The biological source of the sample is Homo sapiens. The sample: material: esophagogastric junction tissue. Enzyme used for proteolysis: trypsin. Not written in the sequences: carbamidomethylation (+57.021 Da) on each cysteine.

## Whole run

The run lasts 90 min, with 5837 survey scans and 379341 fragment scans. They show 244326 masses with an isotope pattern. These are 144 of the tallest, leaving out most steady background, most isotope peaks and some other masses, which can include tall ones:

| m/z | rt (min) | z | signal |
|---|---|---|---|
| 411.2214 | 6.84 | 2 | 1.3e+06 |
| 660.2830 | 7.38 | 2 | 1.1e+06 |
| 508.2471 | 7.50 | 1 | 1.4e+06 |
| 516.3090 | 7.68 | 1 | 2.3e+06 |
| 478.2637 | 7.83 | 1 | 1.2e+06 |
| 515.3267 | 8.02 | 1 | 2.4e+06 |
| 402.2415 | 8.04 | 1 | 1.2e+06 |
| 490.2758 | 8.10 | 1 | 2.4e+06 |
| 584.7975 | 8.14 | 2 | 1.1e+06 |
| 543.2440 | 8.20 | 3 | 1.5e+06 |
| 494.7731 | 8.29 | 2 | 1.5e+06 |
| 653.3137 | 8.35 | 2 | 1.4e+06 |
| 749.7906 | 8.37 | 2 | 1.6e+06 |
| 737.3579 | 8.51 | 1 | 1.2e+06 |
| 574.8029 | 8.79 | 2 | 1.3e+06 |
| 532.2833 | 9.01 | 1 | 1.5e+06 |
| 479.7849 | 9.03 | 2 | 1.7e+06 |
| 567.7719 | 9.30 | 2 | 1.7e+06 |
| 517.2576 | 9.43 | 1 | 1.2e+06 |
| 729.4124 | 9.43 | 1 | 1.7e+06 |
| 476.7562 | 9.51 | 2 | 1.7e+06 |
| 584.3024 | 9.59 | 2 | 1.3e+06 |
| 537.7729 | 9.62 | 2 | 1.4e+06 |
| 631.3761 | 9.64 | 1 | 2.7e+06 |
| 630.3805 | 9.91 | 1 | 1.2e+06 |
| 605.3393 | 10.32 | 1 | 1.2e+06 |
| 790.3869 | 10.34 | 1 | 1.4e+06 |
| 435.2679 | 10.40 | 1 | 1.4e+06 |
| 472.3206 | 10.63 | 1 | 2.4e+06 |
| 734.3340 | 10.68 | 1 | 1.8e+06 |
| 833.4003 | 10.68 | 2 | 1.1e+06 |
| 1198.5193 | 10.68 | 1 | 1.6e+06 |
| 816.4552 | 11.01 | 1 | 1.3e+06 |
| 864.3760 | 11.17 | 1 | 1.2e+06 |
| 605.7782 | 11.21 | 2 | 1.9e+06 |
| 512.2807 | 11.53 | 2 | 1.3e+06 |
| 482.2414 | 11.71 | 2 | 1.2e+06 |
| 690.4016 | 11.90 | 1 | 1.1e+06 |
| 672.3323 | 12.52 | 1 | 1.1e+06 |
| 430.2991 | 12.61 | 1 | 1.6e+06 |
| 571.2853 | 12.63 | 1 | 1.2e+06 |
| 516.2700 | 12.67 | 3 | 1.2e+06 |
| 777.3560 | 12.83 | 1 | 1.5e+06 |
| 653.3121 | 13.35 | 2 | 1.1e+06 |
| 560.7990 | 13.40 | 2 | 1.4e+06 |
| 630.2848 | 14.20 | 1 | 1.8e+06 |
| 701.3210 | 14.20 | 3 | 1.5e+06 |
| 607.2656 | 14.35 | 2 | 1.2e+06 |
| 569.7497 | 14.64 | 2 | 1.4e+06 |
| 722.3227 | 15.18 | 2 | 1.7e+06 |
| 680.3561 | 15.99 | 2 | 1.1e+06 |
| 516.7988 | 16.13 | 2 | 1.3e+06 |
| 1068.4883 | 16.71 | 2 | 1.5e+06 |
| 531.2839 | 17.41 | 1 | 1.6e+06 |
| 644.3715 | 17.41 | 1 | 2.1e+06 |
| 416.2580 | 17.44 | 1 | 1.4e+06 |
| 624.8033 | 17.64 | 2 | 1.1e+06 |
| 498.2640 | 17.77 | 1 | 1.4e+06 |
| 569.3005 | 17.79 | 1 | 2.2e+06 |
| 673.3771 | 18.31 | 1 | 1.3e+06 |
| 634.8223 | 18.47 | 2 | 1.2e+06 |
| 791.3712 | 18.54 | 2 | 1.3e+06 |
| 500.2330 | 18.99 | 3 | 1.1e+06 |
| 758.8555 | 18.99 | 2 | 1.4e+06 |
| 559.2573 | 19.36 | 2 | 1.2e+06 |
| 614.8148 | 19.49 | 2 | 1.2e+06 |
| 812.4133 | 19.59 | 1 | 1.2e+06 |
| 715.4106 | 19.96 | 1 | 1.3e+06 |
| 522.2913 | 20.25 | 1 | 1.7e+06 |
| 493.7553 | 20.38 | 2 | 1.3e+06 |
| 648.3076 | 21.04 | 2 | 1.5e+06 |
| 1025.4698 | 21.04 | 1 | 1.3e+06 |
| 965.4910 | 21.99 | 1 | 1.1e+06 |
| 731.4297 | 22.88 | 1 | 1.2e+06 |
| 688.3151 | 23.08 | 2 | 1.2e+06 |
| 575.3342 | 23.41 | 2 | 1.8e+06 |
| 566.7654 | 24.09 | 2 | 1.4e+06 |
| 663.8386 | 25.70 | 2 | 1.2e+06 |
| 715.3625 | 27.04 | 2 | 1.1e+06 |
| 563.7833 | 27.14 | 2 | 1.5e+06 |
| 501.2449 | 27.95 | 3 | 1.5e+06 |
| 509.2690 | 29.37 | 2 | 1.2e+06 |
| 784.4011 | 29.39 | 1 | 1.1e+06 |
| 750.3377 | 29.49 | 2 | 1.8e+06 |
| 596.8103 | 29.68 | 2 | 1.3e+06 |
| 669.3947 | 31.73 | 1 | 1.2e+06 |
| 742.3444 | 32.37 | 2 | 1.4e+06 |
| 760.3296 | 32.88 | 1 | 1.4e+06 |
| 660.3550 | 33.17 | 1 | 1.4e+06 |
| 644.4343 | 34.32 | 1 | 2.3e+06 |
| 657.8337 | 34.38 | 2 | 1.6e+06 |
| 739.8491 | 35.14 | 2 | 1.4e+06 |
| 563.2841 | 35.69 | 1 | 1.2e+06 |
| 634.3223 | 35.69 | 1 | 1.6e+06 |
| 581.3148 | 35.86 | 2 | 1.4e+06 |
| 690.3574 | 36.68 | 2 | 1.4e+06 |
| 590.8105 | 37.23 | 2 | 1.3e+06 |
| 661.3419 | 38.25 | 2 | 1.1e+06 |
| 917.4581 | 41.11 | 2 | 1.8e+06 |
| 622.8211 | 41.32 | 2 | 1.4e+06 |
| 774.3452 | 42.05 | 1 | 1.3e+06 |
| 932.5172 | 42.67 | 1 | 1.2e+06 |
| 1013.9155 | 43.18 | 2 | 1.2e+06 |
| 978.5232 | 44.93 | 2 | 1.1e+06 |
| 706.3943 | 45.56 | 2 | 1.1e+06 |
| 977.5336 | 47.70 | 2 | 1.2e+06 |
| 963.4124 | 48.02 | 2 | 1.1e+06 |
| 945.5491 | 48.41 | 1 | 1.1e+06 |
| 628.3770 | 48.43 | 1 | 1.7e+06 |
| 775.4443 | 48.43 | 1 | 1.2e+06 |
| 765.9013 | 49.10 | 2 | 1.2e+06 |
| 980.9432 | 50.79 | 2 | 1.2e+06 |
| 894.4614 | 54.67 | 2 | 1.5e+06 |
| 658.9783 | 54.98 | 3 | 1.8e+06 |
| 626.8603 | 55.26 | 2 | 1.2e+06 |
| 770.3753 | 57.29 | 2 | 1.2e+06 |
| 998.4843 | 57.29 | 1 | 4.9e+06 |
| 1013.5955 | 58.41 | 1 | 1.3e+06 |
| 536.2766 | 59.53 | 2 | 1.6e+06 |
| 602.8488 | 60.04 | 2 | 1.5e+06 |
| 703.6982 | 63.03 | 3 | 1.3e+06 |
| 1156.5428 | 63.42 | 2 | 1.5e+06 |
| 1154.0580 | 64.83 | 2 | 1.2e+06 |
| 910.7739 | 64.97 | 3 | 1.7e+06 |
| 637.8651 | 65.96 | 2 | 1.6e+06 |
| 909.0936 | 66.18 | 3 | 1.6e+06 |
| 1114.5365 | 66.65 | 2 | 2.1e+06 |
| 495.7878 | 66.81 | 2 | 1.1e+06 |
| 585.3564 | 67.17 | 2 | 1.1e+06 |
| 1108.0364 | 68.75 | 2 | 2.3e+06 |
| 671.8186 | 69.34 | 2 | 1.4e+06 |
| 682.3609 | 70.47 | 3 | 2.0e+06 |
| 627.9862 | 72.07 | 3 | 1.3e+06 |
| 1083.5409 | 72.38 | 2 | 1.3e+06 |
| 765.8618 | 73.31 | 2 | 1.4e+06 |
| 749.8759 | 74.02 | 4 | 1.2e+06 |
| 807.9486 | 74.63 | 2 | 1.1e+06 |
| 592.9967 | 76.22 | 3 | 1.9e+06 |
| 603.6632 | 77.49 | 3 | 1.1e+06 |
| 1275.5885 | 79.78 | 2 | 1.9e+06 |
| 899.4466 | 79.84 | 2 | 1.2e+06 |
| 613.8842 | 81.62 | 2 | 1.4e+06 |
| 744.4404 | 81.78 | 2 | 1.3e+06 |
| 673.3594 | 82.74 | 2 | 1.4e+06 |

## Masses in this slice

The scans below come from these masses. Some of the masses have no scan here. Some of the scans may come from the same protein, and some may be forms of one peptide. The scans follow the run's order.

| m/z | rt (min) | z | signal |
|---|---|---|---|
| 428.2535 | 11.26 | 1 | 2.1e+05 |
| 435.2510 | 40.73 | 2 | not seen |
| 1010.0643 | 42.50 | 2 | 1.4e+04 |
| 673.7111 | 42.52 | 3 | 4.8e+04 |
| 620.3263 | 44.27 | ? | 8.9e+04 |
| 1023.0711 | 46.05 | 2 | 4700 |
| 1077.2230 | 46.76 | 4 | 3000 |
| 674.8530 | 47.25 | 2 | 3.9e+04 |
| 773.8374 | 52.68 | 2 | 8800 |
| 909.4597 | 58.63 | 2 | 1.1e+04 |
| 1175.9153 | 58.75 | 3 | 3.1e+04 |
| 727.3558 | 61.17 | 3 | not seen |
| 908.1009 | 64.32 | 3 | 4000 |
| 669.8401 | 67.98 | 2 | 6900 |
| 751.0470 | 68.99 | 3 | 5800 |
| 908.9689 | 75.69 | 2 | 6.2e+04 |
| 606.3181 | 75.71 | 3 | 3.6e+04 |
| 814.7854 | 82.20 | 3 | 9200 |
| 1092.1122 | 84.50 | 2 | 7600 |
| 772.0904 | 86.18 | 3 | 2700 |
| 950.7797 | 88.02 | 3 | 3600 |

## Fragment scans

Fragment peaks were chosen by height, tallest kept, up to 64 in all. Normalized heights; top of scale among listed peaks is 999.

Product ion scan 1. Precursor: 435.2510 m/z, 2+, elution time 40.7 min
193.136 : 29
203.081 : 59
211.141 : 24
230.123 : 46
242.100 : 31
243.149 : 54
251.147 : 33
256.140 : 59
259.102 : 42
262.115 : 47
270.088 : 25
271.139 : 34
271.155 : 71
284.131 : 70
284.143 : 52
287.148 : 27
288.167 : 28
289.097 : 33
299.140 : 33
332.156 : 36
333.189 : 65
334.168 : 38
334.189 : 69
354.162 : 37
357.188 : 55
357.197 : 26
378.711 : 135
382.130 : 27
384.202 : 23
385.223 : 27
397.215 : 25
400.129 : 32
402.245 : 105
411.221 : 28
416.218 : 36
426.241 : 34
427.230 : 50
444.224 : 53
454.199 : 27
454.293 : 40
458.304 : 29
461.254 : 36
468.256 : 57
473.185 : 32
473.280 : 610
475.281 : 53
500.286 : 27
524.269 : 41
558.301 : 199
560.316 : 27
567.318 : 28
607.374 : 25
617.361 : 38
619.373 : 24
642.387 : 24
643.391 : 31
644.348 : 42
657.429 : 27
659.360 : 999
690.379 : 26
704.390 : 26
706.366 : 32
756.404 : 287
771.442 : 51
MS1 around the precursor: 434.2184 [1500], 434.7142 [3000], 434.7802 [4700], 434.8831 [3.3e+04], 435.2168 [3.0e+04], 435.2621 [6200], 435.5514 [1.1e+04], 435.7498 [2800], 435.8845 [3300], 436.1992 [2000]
Peptide: LPWAVAGR [fair]
From: Saccharopine dehydrogenase-like oxidoreductase (SCCPDH, Q8NBX0), if the peptide is right
Peaks accounted for: 659.360 -> y6, 473.280 -> y5, 756.404 -> y7, 378.711 -> y7^2+, 402.245 -> y4, 468.256 -> b4, 357.188 -> internal-WAV, 426.241 -> precursor-H2O^2+, 193.136 -> b2-H2O, 567.318 -> b5, 385.223 -> y4-NH3, 397.215 -> b3, 211.141 -> b2

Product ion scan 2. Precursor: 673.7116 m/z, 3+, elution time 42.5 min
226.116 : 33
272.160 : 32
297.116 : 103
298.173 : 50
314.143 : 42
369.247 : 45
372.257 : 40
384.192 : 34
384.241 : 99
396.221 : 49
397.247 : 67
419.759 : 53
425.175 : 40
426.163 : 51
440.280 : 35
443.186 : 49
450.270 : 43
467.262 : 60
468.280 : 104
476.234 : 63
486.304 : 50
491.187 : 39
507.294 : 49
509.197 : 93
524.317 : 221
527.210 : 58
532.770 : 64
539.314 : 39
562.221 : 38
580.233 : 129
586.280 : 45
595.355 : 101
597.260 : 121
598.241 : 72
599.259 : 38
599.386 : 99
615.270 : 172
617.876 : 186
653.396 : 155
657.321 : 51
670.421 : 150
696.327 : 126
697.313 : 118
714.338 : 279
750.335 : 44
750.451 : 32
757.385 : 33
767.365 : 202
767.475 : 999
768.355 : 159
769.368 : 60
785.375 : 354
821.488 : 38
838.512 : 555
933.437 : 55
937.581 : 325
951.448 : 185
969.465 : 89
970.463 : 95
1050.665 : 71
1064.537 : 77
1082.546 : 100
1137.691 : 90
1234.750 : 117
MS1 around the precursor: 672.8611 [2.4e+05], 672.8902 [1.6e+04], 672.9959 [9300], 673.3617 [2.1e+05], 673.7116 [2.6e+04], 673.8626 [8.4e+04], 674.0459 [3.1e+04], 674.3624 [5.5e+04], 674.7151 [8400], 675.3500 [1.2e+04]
Peptide: QGQETAVAPSLVAPALNKPK [firm]
From: Microtubule-associated protein RP/EB family member 1 (MAPRE1, Q15691)
Peaks accounted for: 767.475 -> y7, 838.512 -> y8, 785.375 -> b8, 937.581 -> y9, 714.338 -> b7, 524.317 -> internal-PALNK, 767.365 -> b8-H2O, 617.876 -> y12^2+, 951.448 -> b10-H2O, 615.270 -> b6, 768.355 -> b8-NH3, 653.396 -> y13^2+, 670.421 -> y6, 696.327 -> b7-H2O, 597.260 -> b6-H2O, 697.313 -> b7-NH3, 1234.750 -> y12, 468.280 -> internal-PSLVA, 297.116 -> b3-NH3, 1082.546 -> b11, 599.386 -> y5, 384.241 -> y7^2+, 970.463 -> b10 iso1, 1137.691 -> y11, 969.465 -> b10, 1064.537 -> b11-H2O, 598.241 -> b6-NH3, 1050.665 -> y10, 527.210 -> b5-NH3, 419.759 -> y8^2+, 426.163 -> b4-NH3, 486.304 -> y4, 298.173 -> internal-PSL, 396.221 -> internal-PALN, 443.186 -> b4, 314.143 -> b3, 372.257 -> y3, 425.175 -> b4-H2O, 821.488 -> y8-NH3, 757.385 -> a8, 750.451 -> y7-NH3, 272.160 -> internal-TAV

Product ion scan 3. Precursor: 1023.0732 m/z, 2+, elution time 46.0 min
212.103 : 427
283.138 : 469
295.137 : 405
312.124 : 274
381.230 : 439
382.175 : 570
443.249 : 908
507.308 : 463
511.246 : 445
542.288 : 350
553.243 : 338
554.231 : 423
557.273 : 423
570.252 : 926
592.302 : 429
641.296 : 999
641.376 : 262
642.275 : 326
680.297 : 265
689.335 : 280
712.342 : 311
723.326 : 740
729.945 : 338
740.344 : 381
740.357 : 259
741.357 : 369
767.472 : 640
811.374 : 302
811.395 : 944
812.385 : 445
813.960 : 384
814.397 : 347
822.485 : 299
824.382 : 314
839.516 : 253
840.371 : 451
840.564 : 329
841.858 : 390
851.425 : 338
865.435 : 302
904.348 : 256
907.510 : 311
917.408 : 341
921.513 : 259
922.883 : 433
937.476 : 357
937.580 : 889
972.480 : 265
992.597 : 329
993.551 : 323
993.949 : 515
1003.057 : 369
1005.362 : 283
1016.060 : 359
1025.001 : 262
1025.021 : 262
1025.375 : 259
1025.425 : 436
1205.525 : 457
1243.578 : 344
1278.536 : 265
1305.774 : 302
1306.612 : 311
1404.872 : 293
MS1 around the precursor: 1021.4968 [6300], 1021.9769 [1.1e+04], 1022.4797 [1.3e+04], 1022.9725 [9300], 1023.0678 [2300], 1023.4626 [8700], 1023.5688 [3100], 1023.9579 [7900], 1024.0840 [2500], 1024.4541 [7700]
Peptide: [Delta:H(2)C(2)]-QGQETAVAPSLVAPALNKPK [tentative]
From: Microtubule-associated protein RP/EB family member 1 (MAPRE1, Q15691), if the peptide is right
Peaks accounted for: 641.296 -> b6, 811.395 -> b8, 570.252 -> b5, 937.580 -> y9, 723.326 -> b7-NH3, 767.472 -> y7, 212.103 -> b2, 729.945 -> y15-NH3^2+, 1305.774 -> y13, 1404.872 -> y14, 740.357 -> b7

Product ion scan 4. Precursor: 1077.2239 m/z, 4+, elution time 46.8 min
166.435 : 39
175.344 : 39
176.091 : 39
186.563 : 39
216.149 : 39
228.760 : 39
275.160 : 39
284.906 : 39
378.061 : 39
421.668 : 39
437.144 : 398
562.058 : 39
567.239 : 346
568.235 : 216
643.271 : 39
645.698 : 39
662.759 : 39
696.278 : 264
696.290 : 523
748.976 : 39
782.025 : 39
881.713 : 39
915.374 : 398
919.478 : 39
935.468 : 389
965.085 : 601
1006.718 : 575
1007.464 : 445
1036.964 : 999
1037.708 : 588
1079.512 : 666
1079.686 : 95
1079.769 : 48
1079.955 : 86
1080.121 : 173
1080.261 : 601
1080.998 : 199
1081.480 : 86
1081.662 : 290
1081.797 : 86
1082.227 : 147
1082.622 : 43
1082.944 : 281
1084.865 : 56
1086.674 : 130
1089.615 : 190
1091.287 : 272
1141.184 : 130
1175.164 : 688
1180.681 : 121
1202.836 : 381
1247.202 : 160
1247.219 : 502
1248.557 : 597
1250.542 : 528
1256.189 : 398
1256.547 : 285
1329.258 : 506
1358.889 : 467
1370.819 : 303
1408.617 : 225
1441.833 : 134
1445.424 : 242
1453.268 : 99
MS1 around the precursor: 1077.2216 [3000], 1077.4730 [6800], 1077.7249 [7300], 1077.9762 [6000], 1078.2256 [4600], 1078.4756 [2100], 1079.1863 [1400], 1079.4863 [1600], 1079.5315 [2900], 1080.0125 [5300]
Peptide: unassigned

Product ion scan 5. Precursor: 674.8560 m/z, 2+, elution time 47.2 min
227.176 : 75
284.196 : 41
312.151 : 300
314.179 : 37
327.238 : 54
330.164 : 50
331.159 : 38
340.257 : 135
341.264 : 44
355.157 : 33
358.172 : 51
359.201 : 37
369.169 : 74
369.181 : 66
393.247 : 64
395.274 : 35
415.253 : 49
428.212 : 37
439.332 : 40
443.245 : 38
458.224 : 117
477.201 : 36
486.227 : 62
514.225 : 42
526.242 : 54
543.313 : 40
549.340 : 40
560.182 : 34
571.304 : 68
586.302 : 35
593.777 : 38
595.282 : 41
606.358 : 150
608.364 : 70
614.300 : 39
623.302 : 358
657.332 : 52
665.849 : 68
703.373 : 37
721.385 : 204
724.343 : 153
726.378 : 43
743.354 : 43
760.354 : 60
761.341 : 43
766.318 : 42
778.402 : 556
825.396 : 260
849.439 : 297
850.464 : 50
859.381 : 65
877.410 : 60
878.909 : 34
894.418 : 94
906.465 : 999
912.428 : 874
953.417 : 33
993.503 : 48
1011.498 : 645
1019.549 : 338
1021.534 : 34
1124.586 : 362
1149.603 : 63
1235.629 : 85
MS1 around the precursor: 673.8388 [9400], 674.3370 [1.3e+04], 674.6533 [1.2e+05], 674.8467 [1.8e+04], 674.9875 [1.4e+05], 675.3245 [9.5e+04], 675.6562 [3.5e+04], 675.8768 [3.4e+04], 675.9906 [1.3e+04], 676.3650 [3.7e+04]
Peptide: unknown

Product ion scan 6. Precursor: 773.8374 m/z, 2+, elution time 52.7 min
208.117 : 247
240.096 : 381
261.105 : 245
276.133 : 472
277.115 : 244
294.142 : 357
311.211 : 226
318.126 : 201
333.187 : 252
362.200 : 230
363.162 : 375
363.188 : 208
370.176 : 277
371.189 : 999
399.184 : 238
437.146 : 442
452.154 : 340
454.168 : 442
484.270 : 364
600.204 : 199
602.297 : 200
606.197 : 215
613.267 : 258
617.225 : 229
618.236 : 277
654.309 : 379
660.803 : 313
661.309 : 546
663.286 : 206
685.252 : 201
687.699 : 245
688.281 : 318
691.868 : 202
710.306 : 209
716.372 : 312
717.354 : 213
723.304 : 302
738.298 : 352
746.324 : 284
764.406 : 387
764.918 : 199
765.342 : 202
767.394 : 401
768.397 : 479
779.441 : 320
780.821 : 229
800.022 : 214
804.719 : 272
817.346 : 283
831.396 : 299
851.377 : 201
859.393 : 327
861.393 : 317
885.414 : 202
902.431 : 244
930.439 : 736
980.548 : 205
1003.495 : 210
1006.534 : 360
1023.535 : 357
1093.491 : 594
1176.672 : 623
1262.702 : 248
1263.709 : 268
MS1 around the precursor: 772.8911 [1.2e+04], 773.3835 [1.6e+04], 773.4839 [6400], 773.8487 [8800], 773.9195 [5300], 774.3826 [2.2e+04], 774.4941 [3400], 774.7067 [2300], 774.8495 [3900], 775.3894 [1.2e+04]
Peptide: IEQLCSGAAYCQF [firm]
From: Microtubule-associated protein RP/EB family member 1 (MAPRE1, Q15691) (or a close relative)
Peaks accounted for: 371.189 -> b3, 930.439 -> b9, 1093.491 -> b10, 276.133 -> y2-H2O, 437.146 -> y3-NH3, 454.168 -> y3, 363.162 -> internal-GAAY, 484.270 -> b4, 294.142 -> y2, 452.154 -> internal-YCQ, 859.393 -> b8, 688.281 -> y5, 831.396 -> a8, 277.115 -> y2-NH3, 902.431 -> a9, 617.225 -> y4, 600.204 -> y4-NH3

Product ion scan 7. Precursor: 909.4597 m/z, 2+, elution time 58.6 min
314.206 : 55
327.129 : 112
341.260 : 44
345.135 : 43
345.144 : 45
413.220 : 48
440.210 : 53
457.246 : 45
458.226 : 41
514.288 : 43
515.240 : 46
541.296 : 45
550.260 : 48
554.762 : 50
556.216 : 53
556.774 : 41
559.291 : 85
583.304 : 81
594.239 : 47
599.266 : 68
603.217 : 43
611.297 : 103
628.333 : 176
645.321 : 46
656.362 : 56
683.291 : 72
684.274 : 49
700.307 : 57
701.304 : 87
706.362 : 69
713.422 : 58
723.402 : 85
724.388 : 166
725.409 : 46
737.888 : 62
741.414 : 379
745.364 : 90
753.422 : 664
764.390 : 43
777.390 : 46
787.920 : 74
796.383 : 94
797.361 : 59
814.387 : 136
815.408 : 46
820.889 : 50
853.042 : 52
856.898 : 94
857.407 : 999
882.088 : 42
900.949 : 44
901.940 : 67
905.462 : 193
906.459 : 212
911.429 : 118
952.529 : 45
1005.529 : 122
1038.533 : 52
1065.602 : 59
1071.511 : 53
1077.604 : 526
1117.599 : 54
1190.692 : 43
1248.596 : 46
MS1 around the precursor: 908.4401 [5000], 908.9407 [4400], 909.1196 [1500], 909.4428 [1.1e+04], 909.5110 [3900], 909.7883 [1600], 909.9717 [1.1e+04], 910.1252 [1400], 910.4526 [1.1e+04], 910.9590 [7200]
Peptide: ENTLN[Deamidated]QLVGAAFGAAGQR [good] or ENTLNQ[Deamidated]LVGAAFGAAGQR [speculative]
From: Methylmalonate-semialdehyde/malonate-semialdehyde dehydrogenase [acylating], mitochondrial (ALDH6A1, Q02252)
Fragments explained for the leading candidate: 906.459 -> y10 iso1, 905.462 -> y10, 814.387 -> b7, 327.129 -> b3-H2O, 796.383 -> b7-H2O, 701.304 -> b6, 559.291 -> y6, 787.920 -> y16^2+, 683.291 -> b6-H2O, 706.362 -> y7, 797.361 -> b7-NH3, 1117.599 -> y12, 440.210 -> b4-H2O, 556.216 -> b5-NH3, 684.274 -> b6-NH3, 777.390 -> y8, 345.144 -> b3, 900.949 -> precursor-NH3^2+, 458.226 -> b4

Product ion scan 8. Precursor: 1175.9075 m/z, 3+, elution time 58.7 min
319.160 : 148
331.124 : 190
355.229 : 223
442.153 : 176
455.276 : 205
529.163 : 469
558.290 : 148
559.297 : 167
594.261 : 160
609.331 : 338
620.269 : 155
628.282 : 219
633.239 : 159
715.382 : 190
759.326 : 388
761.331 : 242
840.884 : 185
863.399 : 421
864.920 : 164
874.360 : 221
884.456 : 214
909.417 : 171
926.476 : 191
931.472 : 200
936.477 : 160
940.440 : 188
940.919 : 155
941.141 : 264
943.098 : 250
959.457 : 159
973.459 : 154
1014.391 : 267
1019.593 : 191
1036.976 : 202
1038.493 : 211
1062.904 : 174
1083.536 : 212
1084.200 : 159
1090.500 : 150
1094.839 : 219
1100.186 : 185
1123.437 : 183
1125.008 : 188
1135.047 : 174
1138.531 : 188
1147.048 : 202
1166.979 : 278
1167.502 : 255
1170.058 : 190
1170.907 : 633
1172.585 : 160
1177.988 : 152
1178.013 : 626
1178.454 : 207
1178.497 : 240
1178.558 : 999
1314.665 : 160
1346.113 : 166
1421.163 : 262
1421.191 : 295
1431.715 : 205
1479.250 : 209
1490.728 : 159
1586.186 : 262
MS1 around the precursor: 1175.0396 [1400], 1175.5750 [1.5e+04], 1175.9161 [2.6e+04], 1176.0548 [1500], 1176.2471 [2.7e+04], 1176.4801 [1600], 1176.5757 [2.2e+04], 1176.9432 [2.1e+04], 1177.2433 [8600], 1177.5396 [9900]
Peptide: LLQDSGAPDGTLNIIHGQHEAVNFICDHPDIK isolated at M+1 [speculative] or LLQDSGAPDGTLN[Deamidated]IIHGQHEAVNFICDHPDIK [speculative]
From: Methylmalonate-semialdehyde/malonate-semialdehyde dehydrogenase [acylating], mitochondrial (ALDH6A1, Q02252), if the peptide is right
Fragments explained for the leading candidate: 609.331 -> y5, 355.229 -> b3, 1038.493 -> b11-NH3, 1170.058 -> y20-H2O^2+, 940.440 -> y16^2+, 1100.186 -> y30^3+, 1314.665 -> y23^2+

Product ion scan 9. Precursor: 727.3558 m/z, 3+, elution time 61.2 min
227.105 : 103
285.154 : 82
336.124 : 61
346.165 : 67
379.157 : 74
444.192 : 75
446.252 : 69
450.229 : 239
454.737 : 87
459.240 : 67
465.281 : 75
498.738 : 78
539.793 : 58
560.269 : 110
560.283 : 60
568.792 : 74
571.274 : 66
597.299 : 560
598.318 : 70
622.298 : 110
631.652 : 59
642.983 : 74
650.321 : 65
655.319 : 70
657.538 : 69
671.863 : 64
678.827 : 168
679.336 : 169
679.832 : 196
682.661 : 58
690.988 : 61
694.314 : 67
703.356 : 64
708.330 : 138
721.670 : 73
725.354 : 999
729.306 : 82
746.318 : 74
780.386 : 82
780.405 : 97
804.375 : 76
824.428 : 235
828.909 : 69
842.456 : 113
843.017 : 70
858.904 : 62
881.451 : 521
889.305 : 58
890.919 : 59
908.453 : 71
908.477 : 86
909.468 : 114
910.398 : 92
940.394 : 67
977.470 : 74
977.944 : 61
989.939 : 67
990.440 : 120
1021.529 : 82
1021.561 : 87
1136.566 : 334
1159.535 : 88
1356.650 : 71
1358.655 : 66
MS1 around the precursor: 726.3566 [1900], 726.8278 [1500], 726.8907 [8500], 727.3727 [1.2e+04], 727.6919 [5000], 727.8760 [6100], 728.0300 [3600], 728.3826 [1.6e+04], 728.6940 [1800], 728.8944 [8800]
Peptide: LLTHWEQLDYGVQFTSSR [firm]
From: ORM1-like protein 1 (ORMDL1, Q9P0S3)
Peaks accounted for: 725.354 -> y6, 597.299 -> y5, 881.451 -> y8, 1136.566 -> b9, 450.229 -> y4, 824.428 -> y7, 678.827 -> b11^2+, 708.330 -> y6-NH3, 780.405 -> b6, 1159.535 -> y10, 1021.561 -> b8, 454.737 -> b7^2+, 285.154 -> internal-GVQ, 465.281 -> b4, 977.470 -> y16^2+, 568.792 -> b9^2+, 1356.650 -> b11, 908.453 -> b7, 571.274 -> y10-H2O^2+, 650.321 -> b10^2+, 560.283 -> b9-NH3^2+

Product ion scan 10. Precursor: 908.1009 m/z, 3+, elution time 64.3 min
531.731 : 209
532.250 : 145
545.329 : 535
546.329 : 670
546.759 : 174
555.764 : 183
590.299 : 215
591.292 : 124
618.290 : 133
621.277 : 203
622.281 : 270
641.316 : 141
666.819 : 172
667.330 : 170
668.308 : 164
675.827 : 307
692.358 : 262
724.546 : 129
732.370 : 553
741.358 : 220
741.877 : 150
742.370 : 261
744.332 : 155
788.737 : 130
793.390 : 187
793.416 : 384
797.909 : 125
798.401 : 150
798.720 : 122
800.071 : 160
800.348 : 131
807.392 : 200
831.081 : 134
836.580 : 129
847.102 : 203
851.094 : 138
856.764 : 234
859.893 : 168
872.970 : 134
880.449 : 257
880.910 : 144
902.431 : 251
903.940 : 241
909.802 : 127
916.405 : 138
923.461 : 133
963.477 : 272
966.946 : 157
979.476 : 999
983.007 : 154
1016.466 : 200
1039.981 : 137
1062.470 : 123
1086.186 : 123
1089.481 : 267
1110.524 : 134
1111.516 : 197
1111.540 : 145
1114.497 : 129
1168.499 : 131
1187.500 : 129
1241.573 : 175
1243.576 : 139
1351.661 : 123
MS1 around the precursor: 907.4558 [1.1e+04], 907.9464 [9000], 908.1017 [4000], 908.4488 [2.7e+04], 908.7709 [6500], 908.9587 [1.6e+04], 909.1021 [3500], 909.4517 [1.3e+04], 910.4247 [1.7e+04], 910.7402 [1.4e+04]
Peptide: GLQVVEHACSVTSLMMGETM[Oxidation]PSITK [good]
From: Methylmalonate-semialdehyde/malonate-semialdehyde dehydrogenase [acylating], mitochondrial (ALDH6A1, Q02252)
Peaks accounted for: 979.476 -> y9, 732.370 -> b14-H2O^2+, 545.329 -> y5, 793.416 -> y7, 675.827 -> b13-H2O^2+, 1089.481 -> b20^2+, 692.358 -> y6, 902.431 -> precursor-NH3^3+, 621.277 -> y11^2+, 555.764 -> y10^2+, 1241.573 -> y11, 546.759 -> y10-H2O^2+, 532.250 -> b10-H2O^2+, 641.316 -> b12^2+, 1039.981 -> y19-H2O^2+, 1110.524 -> y10

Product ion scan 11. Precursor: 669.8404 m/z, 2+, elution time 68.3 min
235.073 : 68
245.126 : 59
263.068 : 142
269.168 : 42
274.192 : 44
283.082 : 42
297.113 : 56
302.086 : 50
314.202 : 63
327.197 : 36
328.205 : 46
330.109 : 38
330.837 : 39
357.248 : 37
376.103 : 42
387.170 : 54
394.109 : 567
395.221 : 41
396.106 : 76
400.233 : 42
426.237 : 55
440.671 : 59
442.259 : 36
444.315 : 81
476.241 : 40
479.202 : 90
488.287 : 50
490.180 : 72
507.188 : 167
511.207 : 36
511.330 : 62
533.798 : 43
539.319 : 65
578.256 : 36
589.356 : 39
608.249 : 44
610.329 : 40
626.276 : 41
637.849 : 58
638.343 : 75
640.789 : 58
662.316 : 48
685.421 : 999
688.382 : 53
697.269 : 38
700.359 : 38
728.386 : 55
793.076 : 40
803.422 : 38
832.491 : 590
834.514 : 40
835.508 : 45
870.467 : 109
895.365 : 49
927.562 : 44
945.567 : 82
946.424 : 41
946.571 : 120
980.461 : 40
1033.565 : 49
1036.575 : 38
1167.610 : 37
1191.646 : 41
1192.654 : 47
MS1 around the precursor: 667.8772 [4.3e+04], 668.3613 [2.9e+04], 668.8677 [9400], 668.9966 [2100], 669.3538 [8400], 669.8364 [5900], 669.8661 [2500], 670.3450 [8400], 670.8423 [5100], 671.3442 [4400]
Peptide: M[Oxidation]DMLFPGSIALK [firm]
From: Microtubule-associated protein RP/EB family member 1 (MAPRE1, Q15691)
Peaks accounted for: 685.421 -> y7, 832.491 -> y8, 394.109 -> b3, 507.188 -> b4, 263.068 -> b2, 945.567 -> y9, 444.315 -> y4, 235.073 -> a2, 539.319 -> internal-PGSIAL, 314.202 -> y3-NH3, 245.126 -> internal-FP, 895.365 -> b8, 1192.654 -> y11 iso1, 927.562 -> y9-H2O, 376.103 -> b3-H2O, 1191.646 -> y11, 330.109 -> b3-CH4SO

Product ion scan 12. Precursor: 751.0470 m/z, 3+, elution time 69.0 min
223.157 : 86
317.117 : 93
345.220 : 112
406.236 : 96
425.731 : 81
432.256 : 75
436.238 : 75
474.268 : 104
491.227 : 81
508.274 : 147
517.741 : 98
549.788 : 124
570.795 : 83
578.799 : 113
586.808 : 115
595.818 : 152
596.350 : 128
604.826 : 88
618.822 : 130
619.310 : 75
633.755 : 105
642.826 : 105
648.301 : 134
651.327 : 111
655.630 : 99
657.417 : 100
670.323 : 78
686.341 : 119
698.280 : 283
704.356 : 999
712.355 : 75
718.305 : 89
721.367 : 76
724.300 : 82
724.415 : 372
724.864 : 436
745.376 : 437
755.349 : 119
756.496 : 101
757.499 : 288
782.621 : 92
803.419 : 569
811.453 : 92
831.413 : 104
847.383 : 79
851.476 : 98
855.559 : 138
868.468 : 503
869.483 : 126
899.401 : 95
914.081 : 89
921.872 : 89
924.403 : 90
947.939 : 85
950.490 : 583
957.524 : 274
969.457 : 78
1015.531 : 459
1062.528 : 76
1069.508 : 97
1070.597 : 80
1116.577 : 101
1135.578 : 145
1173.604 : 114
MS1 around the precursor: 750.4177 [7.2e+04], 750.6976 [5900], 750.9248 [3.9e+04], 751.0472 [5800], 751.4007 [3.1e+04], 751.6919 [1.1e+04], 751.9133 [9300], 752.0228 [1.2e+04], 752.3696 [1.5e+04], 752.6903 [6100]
Peptide: HLVVFGASGFTGQFVTEEVAR [firm]
From: Saccharopine dehydrogenase-like oxidoreductase (SCCPDH, Q8NBX0)
Peaks accounted for: 704.356 -> y6, 950.490 -> y8, 803.419 -> y7, 868.468 -> b9, 1015.531 -> b10, 745.376 -> precursor-NH3^3+, 724.864 -> b14^2+, 724.415 -> b7, 508.274 -> b10^2+, 1135.578 -> y10, 618.822 -> y11^2+, 596.350 -> b5, 549.788 -> b11-H2O^2+, 686.341 -> y6-H2O, 1173.604 -> b12, 345.220 -> y3, 651.327 -> b13^2+, 642.826 -> b13-NH3^2+, 474.268 -> y4, 1116.577 -> b11, 811.453 -> b8, 223.157 -> a2, 425.731 -> b9-H2O^2+, 712.355 -> y13-NH3^2+

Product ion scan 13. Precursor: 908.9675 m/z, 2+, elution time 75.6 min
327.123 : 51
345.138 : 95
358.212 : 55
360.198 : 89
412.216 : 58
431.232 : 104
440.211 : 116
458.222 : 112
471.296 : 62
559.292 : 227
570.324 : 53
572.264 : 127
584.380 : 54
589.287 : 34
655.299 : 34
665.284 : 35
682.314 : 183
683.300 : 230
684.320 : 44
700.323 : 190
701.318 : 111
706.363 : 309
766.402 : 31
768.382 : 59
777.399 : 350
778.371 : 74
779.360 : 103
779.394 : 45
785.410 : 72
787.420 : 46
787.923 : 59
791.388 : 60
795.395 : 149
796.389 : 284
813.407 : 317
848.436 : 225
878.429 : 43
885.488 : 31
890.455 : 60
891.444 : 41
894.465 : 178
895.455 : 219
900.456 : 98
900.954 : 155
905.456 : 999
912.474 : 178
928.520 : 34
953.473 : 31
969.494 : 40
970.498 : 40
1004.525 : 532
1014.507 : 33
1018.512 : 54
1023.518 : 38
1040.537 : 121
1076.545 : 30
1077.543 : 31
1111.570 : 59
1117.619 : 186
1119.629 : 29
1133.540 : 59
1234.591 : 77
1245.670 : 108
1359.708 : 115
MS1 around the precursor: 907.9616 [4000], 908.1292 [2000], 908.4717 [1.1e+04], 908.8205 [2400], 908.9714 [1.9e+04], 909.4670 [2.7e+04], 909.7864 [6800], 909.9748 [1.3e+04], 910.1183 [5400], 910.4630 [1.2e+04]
Relative to scan 7, the neutral mass is about 0.98 Da lighter. Recurring here: that scan's b3, b4, y6, y7, y8, y10 and y12. Moved by the same mass, divided by the ion's charge: scan 7's b6 to 700.323, b7 to 813.407, y16^2+ to 787.420.
Peptide: ENTLNQLVGAAFGAAGQR [firm]
From: Methylmalonate-semialdehyde/malonate-semialdehyde dehydrogenase [acylating], mitochondrial (ALDH6A1, Q02252)
Peaks accounted for: 905.456 -> y10, 1004.525 -> y11, 777.399 -> y8, 813.407 -> b7, 706.363 -> y7, 796.389 -> b7-NH3, 683.300 -> b6-NH3, 559.292 -> y6, 848.436 -> y9, 895.455 -> b8-NH3, 700.323 -> b6, 1117.619 -> y12, 682.314 -> b6-H2O, 894.465 -> b8-H2O, 912.474 -> b8, 900.954 -> precursor-NH3^2+ iso1, 795.395 -> b7-H2O, 572.264 -> b5, 1040.537 -> b10, 440.211 -> b4-H2O, 1359.708 -> y14, 458.222 -> b4, 1245.670 -> y13, 431.232 -> y4, 900.456 -> precursor-NH3^2+, 345.138 -> b3, 360.198 -> y3, 785.410 -> a7, 1111.570 -> b11, 787.923 -> y16^2+ iso1, 787.420 -> y16^2+, 969.494 -> b9, 970.498 -> b9 iso1, 1023.518 -> b10-NH3

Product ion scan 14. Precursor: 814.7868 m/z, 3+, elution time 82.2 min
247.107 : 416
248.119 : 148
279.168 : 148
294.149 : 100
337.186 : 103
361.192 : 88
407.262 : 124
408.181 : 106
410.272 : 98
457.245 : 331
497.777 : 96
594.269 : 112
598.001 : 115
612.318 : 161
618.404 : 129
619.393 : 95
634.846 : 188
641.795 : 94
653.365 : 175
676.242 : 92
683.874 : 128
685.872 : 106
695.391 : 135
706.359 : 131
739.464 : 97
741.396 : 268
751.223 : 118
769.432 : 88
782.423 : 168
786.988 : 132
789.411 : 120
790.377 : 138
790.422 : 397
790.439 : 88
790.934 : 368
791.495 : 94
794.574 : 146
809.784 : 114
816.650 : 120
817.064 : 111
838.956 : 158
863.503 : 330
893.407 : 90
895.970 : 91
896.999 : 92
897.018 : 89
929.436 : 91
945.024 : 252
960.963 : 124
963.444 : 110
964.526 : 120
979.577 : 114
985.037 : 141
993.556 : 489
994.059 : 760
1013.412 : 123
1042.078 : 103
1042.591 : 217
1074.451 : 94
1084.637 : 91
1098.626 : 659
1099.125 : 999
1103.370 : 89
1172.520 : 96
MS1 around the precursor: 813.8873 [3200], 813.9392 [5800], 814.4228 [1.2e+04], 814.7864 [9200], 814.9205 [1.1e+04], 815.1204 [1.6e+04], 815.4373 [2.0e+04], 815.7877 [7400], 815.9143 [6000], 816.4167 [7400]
Peptide: KYAHLVDVGQVGVNVPIPVPLPM [good]
From: Methylmalonate-semialdehyde/malonate-semialdehyde dehydrogenase [acylating], mitochondrial (ALDH6A1, Q02252)
Peaks accounted for: 1099.125 -> b21^2+ iso1, 994.059 -> b19^2+ iso1, 1098.626 -> b21^2+, 993.556 -> b19^2+, 247.107 -> y2, 790.422 -> b15^2+, 457.245 -> y4, 863.503 -> y8, 653.365 -> y6, 838.956 -> b16^2+, 985.037 -> b19-NH3^2+, 683.874 -> b13^2+, 407.262 -> internal-VPIP, 1042.078 -> b20^2+

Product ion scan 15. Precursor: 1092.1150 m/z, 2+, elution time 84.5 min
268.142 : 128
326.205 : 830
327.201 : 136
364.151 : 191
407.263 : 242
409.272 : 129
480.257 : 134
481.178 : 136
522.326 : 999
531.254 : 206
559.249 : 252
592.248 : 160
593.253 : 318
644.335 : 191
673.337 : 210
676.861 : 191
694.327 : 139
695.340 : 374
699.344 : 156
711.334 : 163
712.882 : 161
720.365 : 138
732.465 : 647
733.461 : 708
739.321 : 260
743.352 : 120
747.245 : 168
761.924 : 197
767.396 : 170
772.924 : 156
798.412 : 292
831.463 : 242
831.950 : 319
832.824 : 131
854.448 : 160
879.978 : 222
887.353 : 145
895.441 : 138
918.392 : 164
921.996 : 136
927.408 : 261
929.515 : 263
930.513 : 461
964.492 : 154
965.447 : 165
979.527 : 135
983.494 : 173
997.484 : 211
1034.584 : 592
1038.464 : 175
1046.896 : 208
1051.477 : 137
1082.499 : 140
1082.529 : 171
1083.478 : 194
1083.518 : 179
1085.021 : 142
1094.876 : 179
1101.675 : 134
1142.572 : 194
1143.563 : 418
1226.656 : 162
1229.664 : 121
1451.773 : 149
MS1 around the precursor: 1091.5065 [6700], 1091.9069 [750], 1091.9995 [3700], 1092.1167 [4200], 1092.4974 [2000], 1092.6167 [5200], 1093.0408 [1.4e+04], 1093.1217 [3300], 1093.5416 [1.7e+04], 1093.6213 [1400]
Peptide: YAHLVDVGQVGVNVPIPVPLP [firm]
From: Methylmalonate-semialdehyde/malonate-semialdehyde dehydrogenase [acylating], mitochondrial (ALDH6A1, Q02252)
Peaks accounted for: 522.326 -> y5, 326.205 -> y3, 732.465 -> y7, 1034.584 -> b20^2+, 798.412 -> b7, 929.515 -> b18^2+, 407.263 -> y4-H2O, 831.463 -> b16^2+, 879.978 -> b17^2+, 676.861 -> b13^2+, 983.494 -> b9, 699.344 -> b6, 1451.773 -> b14, 1101.675 -> y11

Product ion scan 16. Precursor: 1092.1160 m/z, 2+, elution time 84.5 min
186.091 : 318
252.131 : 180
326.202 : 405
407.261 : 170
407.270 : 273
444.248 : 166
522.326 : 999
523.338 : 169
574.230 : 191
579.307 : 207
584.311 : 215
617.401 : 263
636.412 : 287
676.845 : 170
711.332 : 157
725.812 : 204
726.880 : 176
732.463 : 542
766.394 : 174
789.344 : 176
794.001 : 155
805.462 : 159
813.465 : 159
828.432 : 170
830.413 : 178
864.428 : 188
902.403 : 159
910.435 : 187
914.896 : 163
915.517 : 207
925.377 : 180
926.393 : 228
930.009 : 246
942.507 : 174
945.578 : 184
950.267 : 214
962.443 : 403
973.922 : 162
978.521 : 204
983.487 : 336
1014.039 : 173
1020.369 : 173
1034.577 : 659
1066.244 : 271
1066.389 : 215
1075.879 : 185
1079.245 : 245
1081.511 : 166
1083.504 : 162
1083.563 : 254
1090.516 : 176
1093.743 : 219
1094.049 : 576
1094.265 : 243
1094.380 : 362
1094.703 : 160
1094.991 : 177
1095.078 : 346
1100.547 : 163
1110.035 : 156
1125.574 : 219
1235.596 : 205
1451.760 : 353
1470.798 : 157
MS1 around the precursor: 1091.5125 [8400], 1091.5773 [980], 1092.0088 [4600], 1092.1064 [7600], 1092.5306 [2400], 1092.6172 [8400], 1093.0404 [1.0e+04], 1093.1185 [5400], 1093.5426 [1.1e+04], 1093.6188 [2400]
The same precursor as scan 15 and at about the same time. Recurring here: scan 15's b9, b13^2+, b14, b20^2+, y3, y5 and y7.
Peptide: YAHLVDVGQVGVNVPIPVPLP [good]
From: Methylmalonate-semialdehyde/malonate-semialdehyde dehydrogenase [acylating], mitochondrial (ALDH6A1, Q02252)
Peaks accounted for: 522.326 -> y5, 1034.577 -> b20^2+, 732.463 -> y7, 326.202 -> y3, 1451.760 -> b14, 983.487 -> b9, 617.401 -> internal-PIPVPL, 584.311 -> b5, 945.578 -> y9, 766.394 -> b15-NH3^2+, 407.261 -> y4-H2O, 676.845 -> b13^2+

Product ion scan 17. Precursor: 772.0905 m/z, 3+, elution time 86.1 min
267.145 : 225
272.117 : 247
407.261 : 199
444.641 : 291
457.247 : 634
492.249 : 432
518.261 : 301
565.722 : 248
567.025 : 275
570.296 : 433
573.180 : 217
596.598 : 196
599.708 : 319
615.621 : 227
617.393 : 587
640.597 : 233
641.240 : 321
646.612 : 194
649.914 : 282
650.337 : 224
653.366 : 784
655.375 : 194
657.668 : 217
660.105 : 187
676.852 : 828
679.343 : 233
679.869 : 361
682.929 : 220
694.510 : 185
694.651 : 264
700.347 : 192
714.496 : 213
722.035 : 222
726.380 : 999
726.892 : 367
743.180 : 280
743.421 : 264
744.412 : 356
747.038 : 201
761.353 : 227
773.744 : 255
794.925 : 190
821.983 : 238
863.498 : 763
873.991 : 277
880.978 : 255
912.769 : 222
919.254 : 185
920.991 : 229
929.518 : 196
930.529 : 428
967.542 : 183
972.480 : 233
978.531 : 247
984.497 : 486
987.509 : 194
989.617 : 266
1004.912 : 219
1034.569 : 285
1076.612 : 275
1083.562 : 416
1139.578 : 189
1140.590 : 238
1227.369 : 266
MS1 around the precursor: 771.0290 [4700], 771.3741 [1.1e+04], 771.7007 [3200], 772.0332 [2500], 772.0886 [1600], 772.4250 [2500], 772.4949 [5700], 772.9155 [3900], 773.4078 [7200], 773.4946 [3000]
Against scan 14, this peptide measures about 128.09 Da lighter. Recurring here: scan 14's y4, y6 and y8. Shifted by that mass, divided by the ion's charge: that scan's b15^2+ to 726.380 (b14^2+ here), b19^2+ to 929.518 (b18^2+ here), b21^2+ to 1034.569 (b20^2+ here).
Peptide: YAHLVDVGQVGVNVPIPVPLPM [good]
From: Methylmalonate-semialdehyde/malonate-semialdehyde dehydrogenase [acylating], mitochondrial (ALDH6A1, Q02252)
Peaks accounted for: 726.380 -> b14^2+, 676.852 -> b13^2+, 653.366 -> y6, 863.498 -> y8, 457.247 -> y4, 570.296 -> b11^2+, 492.249 -> b9^2+, 1034.569 -> b20^2+, 1076.612 -> y10, 1140.590 -> b11 iso1, 920.991 -> b18-NH3^2+, 407.261 -> internal-VPIP, 929.518 -> b18^2+, 1139.578 -> b11

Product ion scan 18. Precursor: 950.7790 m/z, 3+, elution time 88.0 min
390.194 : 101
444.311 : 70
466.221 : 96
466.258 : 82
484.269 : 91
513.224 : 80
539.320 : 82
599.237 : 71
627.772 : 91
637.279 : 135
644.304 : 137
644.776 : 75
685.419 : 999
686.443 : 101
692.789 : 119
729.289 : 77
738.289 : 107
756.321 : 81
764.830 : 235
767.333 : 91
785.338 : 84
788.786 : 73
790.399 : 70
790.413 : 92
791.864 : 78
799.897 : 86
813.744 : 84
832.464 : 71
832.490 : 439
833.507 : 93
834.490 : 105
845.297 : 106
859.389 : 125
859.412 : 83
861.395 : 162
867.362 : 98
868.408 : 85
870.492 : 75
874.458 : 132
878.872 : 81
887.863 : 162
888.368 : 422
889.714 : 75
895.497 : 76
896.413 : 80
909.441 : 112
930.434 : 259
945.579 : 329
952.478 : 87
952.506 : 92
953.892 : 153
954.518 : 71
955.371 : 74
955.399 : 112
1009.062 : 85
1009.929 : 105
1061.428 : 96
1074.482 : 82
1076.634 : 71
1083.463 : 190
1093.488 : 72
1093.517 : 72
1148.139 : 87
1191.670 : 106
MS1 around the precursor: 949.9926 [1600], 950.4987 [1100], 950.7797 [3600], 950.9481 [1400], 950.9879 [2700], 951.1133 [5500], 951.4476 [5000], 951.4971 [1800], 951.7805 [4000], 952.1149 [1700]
Compared with scan 6, this peptide measures about 1303.65 Da heavier. The peaks in common include that scan's b4, b8, b9 and b10.
Peptide: IEQLCSGAAYCQFMDMLFPGSIALK [good]
From: Microtubule-associated protein RP/EB family member 1 (MAPRE1, Q15691)
Peaks accounted for: 685.419 -> y7, 832.490 -> y8, 945.579 -> y9, 930.434 -> b9, 644.304 -> b5, 859.389 -> b8, 484.269 -> b4, 466.258 -> b4-H2O, 1093.488 -> b10, 1076.634 -> y10, 444.311 -> y4, 790.399 -> y14-H2O^2+

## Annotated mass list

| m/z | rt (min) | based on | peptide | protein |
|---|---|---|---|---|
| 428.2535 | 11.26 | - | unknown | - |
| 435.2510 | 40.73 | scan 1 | LPWAVAGR (uncertain) | SCCPDH, if the peptide is right |
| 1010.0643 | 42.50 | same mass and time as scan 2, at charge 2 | QGQETAVAPSLVAPALNKPK | MAPRE1 |
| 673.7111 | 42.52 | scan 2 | QGQETAVAPSLVAPALNKPK | MAPRE1 |
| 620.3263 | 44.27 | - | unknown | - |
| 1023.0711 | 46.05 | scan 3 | [Delta:H(2)C(2)]-QGQETAVAPSLVAPALNKPK (only a guess) | MAPRE1, if the peptide is right |
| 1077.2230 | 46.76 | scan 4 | unknown | - |
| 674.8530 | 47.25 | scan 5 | unknown | - |
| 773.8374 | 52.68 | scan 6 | IEQLCSGAAYCQF | MAPRE1 (or a close relative) |
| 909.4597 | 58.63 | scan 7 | ENTLN[Deamidated]QLVGAAFGAAGQR (site uncertain) | ALDH6A1 |
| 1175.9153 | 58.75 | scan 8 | LLQDSGAPDGTLNIIHGQHEAVNFICDHPDIK isolated at M+1 (only a guess) | ALDH6A1, if the peptide is right |
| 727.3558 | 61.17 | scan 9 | LLTHWEQLDYGVQFTSSR | ORMDL1 |
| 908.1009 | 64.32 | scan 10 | GLQVVEHACSVTSLMMGETM[Oxidation]PSITK | ALDH6A1 |
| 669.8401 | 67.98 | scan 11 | M[Oxidation]DMLFPGSIALK | MAPRE1 |
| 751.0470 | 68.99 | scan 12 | HLVVFGASGFTGQFVTEEVAR | SCCPDH |
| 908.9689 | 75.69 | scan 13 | ENTLNQLVGAAFGAAGQR | ALDH6A1 |
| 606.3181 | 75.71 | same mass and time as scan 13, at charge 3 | ENTLNQLVGAAFGAAGQR | ALDH6A1 |
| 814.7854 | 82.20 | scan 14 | KYAHLVDVGQVGVNVPIPVPLPM | ALDH6A1 |
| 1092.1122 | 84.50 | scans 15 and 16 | YAHLVDVGQVGVNVPIPVPLP | ALDH6A1 |
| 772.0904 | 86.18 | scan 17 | YAHLVDVGQVGVNVPIPVPLPM | ALDH6A1 |
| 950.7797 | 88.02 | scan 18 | IEQLCSGAAYCQFMDMLFPGSIALK | MAPRE1 |

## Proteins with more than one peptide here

- Scans 2, 6, 11 and 18: 4 peptides of Microtubule-associated protein RP/EB family member 1 (MAPRE1, Q15691). These scans cover residues 35-59 and 131-150 of its 268 residues. 1 of the peptides could also come from a close relative. Scan 3 may belong here too.
- Scans 7, 10, 13, 14, 15, 16 and 17: 5 peptides of Methylmalonate-semialdehyde/malonate-semialdehyde dehydrogenase [acylating], mitochondrial (ALDH6A1, Q02252). These scans cover residues 141-165, 299-316 and 459-481 of its 535 residues. Scan 8 may belong here too.